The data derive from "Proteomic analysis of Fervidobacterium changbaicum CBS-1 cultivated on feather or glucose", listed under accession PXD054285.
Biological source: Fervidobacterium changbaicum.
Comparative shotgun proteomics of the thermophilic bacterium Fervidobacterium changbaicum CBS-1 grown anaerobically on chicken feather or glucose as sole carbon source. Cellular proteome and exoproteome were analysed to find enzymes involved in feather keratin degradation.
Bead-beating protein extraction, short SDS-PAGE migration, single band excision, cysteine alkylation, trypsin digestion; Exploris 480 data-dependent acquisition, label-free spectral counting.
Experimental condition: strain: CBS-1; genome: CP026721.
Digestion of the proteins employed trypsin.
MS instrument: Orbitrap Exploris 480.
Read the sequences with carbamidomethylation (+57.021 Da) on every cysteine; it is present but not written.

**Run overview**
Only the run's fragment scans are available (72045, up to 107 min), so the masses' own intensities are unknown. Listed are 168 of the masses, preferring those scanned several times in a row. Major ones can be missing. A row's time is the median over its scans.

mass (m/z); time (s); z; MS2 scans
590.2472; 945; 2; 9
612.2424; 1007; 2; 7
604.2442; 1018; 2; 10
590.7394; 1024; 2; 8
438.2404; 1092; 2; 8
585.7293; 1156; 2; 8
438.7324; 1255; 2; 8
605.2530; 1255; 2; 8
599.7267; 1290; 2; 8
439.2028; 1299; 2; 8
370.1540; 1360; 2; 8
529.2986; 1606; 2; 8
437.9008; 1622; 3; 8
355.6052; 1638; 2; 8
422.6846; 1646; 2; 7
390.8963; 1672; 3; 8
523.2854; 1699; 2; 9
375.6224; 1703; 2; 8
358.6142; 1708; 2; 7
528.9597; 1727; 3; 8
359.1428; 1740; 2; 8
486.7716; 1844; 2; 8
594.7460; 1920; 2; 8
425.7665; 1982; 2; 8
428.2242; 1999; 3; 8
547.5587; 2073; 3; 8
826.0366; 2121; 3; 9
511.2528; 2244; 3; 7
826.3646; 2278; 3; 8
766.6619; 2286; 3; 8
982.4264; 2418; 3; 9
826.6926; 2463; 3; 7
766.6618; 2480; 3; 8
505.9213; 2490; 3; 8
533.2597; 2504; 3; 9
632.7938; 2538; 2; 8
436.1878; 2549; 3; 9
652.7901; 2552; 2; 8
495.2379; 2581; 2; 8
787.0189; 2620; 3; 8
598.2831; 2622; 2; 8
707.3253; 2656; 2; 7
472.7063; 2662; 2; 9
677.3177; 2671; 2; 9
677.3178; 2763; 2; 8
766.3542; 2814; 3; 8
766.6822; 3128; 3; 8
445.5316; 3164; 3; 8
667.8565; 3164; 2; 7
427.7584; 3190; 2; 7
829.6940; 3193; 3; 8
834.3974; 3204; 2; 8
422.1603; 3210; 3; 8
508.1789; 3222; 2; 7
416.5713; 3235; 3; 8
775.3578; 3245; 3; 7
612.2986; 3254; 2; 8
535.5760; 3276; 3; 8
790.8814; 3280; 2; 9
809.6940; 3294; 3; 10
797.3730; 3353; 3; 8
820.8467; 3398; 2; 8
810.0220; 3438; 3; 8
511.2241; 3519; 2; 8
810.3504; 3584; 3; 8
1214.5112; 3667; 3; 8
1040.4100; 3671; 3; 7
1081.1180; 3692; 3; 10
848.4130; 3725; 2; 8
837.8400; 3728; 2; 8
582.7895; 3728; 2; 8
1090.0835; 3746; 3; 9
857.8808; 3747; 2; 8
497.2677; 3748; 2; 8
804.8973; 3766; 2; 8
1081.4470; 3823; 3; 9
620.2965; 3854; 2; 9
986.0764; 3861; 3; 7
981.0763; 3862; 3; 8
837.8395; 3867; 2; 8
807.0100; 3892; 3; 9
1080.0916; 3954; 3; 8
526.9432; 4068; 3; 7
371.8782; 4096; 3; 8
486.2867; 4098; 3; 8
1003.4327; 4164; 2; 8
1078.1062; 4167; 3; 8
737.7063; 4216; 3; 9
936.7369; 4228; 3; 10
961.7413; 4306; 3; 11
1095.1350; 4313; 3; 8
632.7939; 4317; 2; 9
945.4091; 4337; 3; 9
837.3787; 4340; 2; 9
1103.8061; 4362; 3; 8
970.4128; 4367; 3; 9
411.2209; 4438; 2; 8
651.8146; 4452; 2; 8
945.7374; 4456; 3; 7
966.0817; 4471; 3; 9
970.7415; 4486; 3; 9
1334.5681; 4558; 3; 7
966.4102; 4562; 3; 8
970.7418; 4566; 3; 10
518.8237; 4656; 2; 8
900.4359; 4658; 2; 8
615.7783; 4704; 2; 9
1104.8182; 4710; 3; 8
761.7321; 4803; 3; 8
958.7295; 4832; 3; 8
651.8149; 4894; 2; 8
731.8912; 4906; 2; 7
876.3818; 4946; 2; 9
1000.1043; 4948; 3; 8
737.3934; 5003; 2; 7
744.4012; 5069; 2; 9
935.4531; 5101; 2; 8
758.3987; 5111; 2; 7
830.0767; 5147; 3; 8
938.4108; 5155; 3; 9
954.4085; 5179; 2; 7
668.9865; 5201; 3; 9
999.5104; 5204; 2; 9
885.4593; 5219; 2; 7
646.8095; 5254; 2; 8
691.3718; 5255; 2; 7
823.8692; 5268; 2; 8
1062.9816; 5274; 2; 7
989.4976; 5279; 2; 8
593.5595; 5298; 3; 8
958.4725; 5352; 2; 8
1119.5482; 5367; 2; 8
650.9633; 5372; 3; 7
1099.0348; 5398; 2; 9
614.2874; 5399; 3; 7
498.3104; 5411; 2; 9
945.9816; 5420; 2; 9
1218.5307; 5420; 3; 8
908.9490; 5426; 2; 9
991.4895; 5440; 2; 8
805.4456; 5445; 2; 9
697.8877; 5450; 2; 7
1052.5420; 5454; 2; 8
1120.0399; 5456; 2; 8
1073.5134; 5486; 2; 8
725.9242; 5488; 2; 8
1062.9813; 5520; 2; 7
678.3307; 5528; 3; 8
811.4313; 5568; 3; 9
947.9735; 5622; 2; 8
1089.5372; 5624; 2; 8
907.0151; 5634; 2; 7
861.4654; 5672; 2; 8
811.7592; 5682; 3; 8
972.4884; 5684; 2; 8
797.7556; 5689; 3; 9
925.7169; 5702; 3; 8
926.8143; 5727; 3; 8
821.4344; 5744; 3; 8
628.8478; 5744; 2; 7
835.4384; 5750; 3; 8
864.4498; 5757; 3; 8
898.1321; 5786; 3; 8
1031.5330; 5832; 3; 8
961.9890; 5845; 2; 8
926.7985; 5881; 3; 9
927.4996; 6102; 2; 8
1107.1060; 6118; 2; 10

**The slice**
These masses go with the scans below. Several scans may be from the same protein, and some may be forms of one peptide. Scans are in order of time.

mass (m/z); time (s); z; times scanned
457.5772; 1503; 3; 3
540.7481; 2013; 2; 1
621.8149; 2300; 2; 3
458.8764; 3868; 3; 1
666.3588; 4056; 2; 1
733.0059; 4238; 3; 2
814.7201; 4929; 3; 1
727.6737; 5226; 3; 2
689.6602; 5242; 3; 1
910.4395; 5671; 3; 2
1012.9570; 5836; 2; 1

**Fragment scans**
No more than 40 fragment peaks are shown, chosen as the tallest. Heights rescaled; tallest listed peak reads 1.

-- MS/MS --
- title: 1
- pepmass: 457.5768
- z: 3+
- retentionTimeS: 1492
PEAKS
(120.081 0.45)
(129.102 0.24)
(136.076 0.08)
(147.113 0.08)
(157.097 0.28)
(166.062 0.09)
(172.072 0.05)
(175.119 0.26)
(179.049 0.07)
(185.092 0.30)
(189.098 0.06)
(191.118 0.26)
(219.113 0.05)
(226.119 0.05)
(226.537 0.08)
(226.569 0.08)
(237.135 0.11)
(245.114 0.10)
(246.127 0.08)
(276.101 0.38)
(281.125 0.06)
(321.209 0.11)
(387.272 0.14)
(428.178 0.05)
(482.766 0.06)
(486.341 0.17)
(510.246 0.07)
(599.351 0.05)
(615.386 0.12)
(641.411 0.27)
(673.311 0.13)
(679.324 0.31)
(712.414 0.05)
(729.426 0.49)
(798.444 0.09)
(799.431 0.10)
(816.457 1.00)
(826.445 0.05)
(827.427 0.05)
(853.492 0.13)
ID: AFGNQPDPQLRK
Estimated probability: 90%
What each peak is: imm F at 120.08, y5 at 641.41, a2 at 191.12, y1-H2O at 129.10, y7 at 853.49, y5++ at 321.21, y1 at 147.11, y8-NH3++ at 482.77, b2 at 219.11
Probably co-isolated: PSNEVVIR, 2+, precursor 457.26. Ions: y1 at 175.12, b2 at 185.09, y3 at 387.27, b4 at 428.18, y4 at 486.34, y5 at 615.39, y6 at 729.43, y7 at 816.46

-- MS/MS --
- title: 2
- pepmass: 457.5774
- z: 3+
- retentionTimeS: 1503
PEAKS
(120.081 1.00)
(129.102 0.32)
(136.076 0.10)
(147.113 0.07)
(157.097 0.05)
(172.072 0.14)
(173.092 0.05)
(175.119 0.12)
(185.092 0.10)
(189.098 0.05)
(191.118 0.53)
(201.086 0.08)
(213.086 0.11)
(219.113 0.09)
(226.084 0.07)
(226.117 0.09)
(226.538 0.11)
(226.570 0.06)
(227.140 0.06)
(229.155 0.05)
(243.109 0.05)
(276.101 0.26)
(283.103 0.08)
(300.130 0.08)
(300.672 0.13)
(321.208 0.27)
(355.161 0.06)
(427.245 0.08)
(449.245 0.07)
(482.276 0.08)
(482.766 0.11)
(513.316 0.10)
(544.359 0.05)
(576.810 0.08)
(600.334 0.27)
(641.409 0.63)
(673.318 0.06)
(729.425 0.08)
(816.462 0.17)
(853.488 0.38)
The same precursor as scan 1 and at about the same time. Recurring here: that scan's b2, y1, y5, y5++ and y7.
ID: AFGNQPDPQLRK
Estimated probability: 90%
What each peak is: imm F at 120.08, y5 at 641.41, a2 at 191.12, y7 at 853.49, y1-H2O at 129.10, y5++ at 321.21, int(GN) at 172.07, y8-NH3++ at 482.77, int(PD) at 213.09, int(PD-CO) at 185.09, b2 at 219.11, int(QP) at 226.12, y10++ at 576.81, y7++ at 427.25, int(GNQ) at 300.13, y8-H2O++ at 482.28, y1 at 147.11, y4 at 544.36, int(NQ) at 243.11

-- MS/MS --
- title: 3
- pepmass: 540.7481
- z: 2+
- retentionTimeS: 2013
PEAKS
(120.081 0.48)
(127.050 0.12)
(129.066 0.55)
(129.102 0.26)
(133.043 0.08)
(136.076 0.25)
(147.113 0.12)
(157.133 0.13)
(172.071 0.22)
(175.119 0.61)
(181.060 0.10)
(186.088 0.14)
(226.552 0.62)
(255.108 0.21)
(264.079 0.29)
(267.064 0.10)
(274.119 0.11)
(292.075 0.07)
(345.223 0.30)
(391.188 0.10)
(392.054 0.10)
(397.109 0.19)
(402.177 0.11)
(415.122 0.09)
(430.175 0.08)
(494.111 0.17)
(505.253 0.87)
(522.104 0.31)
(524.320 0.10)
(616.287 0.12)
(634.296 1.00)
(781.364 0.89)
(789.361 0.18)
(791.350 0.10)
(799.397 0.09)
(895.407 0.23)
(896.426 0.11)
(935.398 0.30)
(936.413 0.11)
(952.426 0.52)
ID: GAGNFECGIR
Estimated probability: 99%
What each peak is: y5 at 634.30, y6 at 781.36, y4 at 505.25, y1 at 175.12, b2 at 129.07, y8 at 952.43, imm F at 120.08, y8-NH3 at 935.40, y3 at 345.22, y7 at 895.41, int(GN) at 172.07, b3 at 186.09, y5-H2O at 616.29, y6++ at 391.19, imm C(cam) at 133.04, b5-NH3 at 430.18

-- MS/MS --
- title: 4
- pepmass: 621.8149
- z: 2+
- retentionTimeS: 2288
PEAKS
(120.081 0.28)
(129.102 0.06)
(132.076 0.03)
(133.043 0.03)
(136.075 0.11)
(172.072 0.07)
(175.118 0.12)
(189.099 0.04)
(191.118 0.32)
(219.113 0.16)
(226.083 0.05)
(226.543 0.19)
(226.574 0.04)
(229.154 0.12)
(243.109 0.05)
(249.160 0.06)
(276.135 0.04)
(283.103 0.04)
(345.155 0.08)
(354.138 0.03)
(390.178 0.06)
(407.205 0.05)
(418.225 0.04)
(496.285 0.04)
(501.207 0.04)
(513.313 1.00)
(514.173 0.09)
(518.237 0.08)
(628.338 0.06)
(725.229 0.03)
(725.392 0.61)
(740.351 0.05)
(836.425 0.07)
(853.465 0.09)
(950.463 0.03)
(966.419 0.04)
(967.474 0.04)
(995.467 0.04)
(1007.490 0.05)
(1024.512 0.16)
Against scan 1, the neutral mass is about 128.09 Da lighter. Shared peaks include that scan's b2. Moved by the same mass: that scan's y5 to 513.31 (y4 here), y7 to 725.39 (y6 here).
ID: AFGNQPDPQLR
Estimated probability: 99%
What each peak is: y4 at 513.31, y6 at 725.39, a2 at 191.12, imm F at 120.08, b2 at 219.11, y9 at 1024.51, y1 at 175.12, y7 at 853.47, b5 at 518.24, int(GN) at 172.07, y7-NH3 at 836.43, b4 at 390.18, y5 at 628.34, y9-NH3 at 1007.49, int(NQ) at 243.11, y7-H2O++ at 418.23, b5-NH3 at 501.21, y4-NH3 at 496.29, b3 at 276.14, y8-NH3 at 950.46

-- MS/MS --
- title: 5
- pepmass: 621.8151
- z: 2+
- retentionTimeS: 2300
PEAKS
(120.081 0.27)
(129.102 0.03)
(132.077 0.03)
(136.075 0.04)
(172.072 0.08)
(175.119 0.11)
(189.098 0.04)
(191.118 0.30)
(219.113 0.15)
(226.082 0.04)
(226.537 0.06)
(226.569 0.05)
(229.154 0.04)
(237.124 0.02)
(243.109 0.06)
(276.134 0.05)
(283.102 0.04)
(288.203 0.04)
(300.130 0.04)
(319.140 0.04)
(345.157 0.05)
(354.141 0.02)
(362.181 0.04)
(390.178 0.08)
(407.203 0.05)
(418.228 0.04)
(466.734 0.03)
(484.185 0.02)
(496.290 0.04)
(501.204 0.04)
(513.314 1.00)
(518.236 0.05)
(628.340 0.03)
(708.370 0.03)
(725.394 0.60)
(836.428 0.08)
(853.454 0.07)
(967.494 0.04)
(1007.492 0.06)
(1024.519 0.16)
The same precursor as scan 4 and at about the same time. Recurring here: that scan's b4, b5, y1, y4, y5, y6, y7 and y9.
ID: AFGNQPDPQLR
Estimated probability: 99%
What each peak is: y4 at 513.31, y6 at 725.39, a2 at 191.12, imm F at 120.08, y9 at 1024.52, b2 at 219.11, y1 at 175.12, b4 at 390.18, y7-NH3 at 836.43, int(GN) at 172.07, y7 at 853.45, int(NQ) at 243.11, y9-NH3 at 1007.49, b5 at 518.24, b3 at 276.13, int(GNQ) at 300.13, a4 at 362.18, int(FGN) at 319.14, b5-NH3 at 501.20, y2 at 288.20, y8 at 967.49, y4-NH3 at 496.29, y7-H2O++ at 418.23, y5 at 628.34, y6-NH3 at 708.37

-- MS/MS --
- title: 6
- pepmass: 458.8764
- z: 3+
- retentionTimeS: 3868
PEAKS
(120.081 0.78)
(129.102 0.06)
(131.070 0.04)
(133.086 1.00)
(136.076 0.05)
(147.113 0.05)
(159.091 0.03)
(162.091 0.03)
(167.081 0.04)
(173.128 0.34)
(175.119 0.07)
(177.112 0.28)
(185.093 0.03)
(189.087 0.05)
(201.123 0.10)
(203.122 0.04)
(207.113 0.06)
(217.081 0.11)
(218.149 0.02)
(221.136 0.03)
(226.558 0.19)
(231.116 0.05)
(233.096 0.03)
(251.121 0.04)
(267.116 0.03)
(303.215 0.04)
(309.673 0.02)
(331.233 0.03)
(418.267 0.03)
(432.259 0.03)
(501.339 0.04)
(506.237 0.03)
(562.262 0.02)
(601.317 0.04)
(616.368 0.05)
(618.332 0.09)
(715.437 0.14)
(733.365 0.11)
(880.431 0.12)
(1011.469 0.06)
ID: FSEMFDWEKR
Estimated probability: 99%
What each peak is: imm F at 120.08, y6 at 880.43, y5 at 733.37, y4 at 618.33, y1 at 175.12, a2 at 207.11, y7 at 1011.47, y2 at 303.22, y4-NH3 at 601.32, imm W at 159.09, y3 at 432.26, y7++ at 506.24, y4++ at 309.67

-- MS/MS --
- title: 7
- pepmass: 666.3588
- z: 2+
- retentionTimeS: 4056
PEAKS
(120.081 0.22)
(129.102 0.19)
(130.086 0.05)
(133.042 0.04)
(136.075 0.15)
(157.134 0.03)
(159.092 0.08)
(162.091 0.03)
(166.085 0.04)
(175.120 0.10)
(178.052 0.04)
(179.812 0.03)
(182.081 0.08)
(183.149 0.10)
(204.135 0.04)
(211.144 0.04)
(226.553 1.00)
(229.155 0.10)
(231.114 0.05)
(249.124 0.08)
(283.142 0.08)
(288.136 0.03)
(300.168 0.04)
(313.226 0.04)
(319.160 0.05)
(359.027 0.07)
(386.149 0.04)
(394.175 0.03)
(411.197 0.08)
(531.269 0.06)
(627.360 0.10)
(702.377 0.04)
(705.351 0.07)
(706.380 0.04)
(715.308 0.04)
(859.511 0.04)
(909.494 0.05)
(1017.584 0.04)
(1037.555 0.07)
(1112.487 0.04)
ID: KAIWQPGQQLY
Estimated probability: 80%
Other possibilities: something unlisted (20%)
What each peak is: imm Y at 136.08, b5 at 627.36, imm W at 159.09, y1 at 182.08, b9 at 1037.56, y6 at 705.35, b8 at 909.49, b3 at 313.23

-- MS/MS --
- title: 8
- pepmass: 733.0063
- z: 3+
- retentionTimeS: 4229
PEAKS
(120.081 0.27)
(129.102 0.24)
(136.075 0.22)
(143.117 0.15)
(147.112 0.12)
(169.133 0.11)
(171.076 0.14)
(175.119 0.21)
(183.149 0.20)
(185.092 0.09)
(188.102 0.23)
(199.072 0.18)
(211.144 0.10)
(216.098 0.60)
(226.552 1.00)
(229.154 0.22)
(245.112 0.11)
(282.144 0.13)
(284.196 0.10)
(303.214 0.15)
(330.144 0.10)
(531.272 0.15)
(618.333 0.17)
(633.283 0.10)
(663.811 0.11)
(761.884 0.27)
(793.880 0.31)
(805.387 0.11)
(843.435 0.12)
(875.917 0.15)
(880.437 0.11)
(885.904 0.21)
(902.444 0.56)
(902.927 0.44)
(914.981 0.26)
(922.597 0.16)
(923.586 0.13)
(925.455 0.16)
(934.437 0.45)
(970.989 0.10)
Relative to scan 6, the neutral mass is about 822.39 Da heavier. Recurring here: that scan's y1, y2, y4 and y6.
ID: NTNPPSPVFSEM(ox)FDWEKR
Estimated probability: 90%
What each peak is: b2 at 216.10, y15-CH4SO++ at 902.44, y15++ at 934.44, y12++ at 793.88, imm F at 120.08, a2 at 188.10, y14++ at 885.90, y1 at 175.12, b2-NH3 at 199.07, y4 at 618.33, y2 at 303.21, int(PPS) at 282.14, y6 at 880.44, b3 at 330.14

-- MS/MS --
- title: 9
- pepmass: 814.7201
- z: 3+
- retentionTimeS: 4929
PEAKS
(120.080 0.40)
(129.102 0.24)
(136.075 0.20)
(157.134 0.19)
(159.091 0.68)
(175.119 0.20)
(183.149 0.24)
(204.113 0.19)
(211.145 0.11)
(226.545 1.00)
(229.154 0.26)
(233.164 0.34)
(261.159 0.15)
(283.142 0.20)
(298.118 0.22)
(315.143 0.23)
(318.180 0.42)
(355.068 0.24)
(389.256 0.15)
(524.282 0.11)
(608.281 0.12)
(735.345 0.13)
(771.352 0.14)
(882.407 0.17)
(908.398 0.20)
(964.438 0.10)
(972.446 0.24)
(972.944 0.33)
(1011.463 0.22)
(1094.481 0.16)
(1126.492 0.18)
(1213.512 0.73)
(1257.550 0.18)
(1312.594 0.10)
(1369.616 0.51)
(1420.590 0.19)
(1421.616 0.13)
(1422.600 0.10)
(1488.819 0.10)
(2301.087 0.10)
ID: AIWQPGQQLYYWHYSTMNR
Estimated probability: 90%
What each peak is: imm W at 159.09, y15++ iso1 at 972.94, y15++ at 972.45, int(QPG) at 283.14, y7 at 908.40, y1 at 175.12, imm Y at 136.08, y10 at 1420.59, a2 at 157.13, y9 at 1257.55, y8 at 1094.48, y6 at 771.35, y5 at 608.28, int(PGQQL) at 524.28

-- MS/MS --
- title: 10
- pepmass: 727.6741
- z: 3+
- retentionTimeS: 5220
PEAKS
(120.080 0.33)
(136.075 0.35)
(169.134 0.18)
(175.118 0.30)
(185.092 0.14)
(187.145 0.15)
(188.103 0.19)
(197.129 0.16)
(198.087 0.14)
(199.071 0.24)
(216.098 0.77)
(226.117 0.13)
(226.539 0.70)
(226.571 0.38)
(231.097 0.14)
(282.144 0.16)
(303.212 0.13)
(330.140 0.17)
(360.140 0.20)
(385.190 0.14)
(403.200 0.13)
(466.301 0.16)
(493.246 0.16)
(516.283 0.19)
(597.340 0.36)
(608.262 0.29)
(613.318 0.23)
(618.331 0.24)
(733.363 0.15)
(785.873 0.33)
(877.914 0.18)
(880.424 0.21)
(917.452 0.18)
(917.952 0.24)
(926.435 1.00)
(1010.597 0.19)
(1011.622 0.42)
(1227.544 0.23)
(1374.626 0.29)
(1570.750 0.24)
Compared with scan 8, this peptide measures about 16.00 Da lighter. The peaks in common include scan 8's b2, b3, y1, y2, y4 and y6. Shifted by that mass, divided by the ion's charge: scan 8's y12++ to 785.87, y14++ to 877.91, y15++ to 926.44.
ID: NTNPPSPVFSEMFDWEKR
Estimated probability: 99%
What each peak is: y15++ at 926.44, b2 at 216.10, y12++ at 785.87, imm F at 120.08, y1 at 175.12, y10 at 1374.63, y4 at 618.33, b2-NH3 at 199.07, y12 at 1570.75, y9 at 1227.54, y6 at 880.42, a2 at 188.10, int(PV-CO) at 169.13, y14++ at 877.91, b3 at 330.14, int(PPS) at 282.14, int(PV) at 197.13, y5 at 733.36, b2-H2O at 198.09, int(PS) at 185.09, y2 at 303.21

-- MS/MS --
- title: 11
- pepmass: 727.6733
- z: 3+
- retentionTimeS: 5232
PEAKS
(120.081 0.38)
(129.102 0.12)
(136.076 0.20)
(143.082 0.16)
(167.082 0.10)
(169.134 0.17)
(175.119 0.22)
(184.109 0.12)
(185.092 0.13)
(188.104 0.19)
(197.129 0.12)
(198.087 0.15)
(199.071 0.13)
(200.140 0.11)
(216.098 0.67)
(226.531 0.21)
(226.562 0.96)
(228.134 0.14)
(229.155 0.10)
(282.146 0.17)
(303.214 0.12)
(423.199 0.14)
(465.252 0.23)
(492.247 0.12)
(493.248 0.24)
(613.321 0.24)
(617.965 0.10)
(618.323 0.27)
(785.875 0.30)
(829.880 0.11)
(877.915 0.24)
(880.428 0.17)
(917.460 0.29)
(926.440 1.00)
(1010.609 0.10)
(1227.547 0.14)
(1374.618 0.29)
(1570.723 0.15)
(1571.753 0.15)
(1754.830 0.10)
Same precursor as scan 10 and at about the same time. Recurring here: scan 10's y2, y6, y9, y10, y12, y12++, y14++ and y15++.
ID: NTNPPSPVFSEMFDWEKR
Estimated probability: 99%
What each peak is: y15++ at 926.44, b2 at 216.10, imm F at 120.08, y12++ at 785.88, y10 at 1374.62, y14++ at 877.92, y1 at 175.12, a2 at 188.10, int(PPS) at 282.15, int(PV-CO) at 169.13, y6 at 880.43, y12 at 1570.72, b2-H2O at 198.09, y9 at 1227.55, int(PS) at 185.09, b2-NH3 at 199.07, y2 at 303.21, int(PV) at 197.13, y14 at 1754.83, int(PS-H2O) at 167.08, y15+++ at 617.97

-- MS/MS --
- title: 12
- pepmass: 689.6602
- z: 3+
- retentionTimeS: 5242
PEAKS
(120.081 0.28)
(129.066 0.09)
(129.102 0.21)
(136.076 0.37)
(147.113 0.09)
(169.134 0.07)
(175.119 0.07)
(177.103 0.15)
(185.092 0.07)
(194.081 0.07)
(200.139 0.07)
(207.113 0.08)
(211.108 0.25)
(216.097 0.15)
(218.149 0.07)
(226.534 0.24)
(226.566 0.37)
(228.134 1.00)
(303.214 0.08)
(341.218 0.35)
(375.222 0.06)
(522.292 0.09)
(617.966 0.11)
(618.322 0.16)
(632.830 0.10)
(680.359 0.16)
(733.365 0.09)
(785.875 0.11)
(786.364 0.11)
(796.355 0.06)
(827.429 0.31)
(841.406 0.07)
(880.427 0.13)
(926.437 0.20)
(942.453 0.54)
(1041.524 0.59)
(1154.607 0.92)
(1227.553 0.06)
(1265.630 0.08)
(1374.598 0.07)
Relative to scan 11, this peptide measures about 114.04 Da lighter. Recurring here: scan 11's y1, y2, y6, y9, y10, y12++, y15++ and y15+++.
ID: TNPPSPVFSEMFDWEKR
Estimated probability: 95%
What each peak is: imm F at 120.08, y15++ at 926.44, b2 at 216.10, y6 at 880.43, y15+++ at 617.97, y12++ at 785.88, y5 at 733.37, y2 at 303.21, y10 at 1374.60, y1 at 175.12, y9 at 1227.55

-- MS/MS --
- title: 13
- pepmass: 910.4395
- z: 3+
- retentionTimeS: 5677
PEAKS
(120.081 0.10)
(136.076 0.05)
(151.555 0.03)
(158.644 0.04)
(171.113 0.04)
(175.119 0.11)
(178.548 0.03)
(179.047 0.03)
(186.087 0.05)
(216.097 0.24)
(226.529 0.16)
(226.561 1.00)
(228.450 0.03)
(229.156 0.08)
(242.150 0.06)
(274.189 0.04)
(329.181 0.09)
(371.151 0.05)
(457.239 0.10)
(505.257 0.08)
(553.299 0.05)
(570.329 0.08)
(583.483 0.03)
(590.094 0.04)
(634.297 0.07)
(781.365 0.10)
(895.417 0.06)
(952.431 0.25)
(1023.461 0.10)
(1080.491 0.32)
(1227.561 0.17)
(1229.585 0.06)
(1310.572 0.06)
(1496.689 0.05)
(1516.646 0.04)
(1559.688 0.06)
Against scan 3, the neutral mass is about 1648.82 Da heavier. Shared peaks include that scan's y1, y4, y5, y6, y7 and y8.
ID: TNLQILDSSVVGQM(ox)FGAGNFECGIR
Estimated probability: 99%
What each peak is: y10 at 1080.49, y8 at 952.43, b2 at 216.10, y11 at 1227.56, y1 at 175.12, y6 at 781.37, b4 at 457.24, y9 at 1023.46, imm F at 120.08, b3 at 329.18, y4 at 505.26, b5 at 570.33, y5 at 634.30, int(LQ) at 242.15, y7 at 895.42, y14 at 1559.69, int(GQ) at 186.09, b5-NH3 at 553.30, int(GI) at 171.11

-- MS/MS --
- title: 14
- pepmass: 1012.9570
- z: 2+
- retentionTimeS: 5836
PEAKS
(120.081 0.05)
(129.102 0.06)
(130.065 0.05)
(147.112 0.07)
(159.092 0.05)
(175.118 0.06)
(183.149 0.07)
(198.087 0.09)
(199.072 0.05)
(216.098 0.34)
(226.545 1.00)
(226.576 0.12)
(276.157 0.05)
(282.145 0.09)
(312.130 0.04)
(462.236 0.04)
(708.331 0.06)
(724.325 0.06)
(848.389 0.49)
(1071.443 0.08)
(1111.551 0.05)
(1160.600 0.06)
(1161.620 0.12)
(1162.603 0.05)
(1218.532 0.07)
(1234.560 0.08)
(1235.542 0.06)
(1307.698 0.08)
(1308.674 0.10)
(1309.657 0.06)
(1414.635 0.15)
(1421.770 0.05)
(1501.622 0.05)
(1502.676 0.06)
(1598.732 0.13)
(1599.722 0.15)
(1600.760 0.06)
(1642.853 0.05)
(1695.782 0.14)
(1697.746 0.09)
Against scan 11, this peptide measures about 156.10 Da lighter. Shared peaks include that scan's b2. Shifted by that mass: scan 11's y2 to 147.11 (y1 here), y6 to 724.33 (y5 here), y9 to 1071.44 (y8 here), y10 to 1218.53 (y9 here), y12 to 1414.64 (y11 here).
ID: NTNPPSPVFSEMFDWEK
Estimated probability: 99%
What each peak is: y14++ at 848.39, b2 at 216.10, y11 at 1414.64, y13 iso1 at 1599.72, y14 at 1695.78, y13 at 1598.73, int(PPS) at 282.15, b2-H2O at 198.09, y8 at 1071.44, y9 at 1218.53, y1 at 147.11, y1-H2O at 129.10, y5 at 724.33, b7 at 708.33, b2-NH3 at 199.07, y2 at 276.16, imm F at 120.08, imm W at 159.09, y3 at 462.24, b3-H2O at 312.13

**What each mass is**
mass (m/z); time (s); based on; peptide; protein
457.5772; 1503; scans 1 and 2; AFGNQPDPQLRK; ABC transporter substrate-binding protein (A0ABX5QQT9)
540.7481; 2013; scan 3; GAGNFECGIR; ABC transporter substrate-binding protein (A0ABX5QQT9)
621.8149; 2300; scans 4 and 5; AFGNQPDPQLR; ABC transporter substrate-binding protein (A0ABX5QQT9)
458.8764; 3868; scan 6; FSEMFDWEKR; ABC transporter substrate-binding protein (A0ABX5QQT9)
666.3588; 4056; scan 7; KAIWQPGQQLY (uncertain); ABC transporter substrate-binding protein (A0ABX5QQT9), if the peptide is right
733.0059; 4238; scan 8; NTNPPSPVFSEM(ox)FDWEKR; ABC transporter substrate-binding protein (A0ABX5QQT9)
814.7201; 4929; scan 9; AIWQPGQQLYYWHYSTMNR; ABC transporter substrate-binding protein (A0ABX5QQT9)
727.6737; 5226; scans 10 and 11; NTNPPSPVFSEMFDWEKR; ABC transporter substrate-binding protein (A0ABX5QQT9)
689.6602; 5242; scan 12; TNPPSPVFSEMFDWEKR; ABC transporter substrate-binding protein (A0ABX5QQT9)
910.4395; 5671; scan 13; TNLQILDSSVVGQM(ox)FGAGNFECGIR; ABC transporter substrate-binding protein (A0ABX5QQT9)
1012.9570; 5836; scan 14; NTNPPSPVFSEMFDWEK; ABC transporter substrate-binding protein (A0ABX5QQT9)

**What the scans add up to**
- Scans 1, 2, 3, 4, 5, 6, 8, 9, 10, 11, 12, 13 and 14: 9 peptides of ABC transporter substrate-binding protein (CBS1_02645, A0ABX5QQT9). These scans cover residues 446-519 of its 590 residues. Scan 7 may belong here too.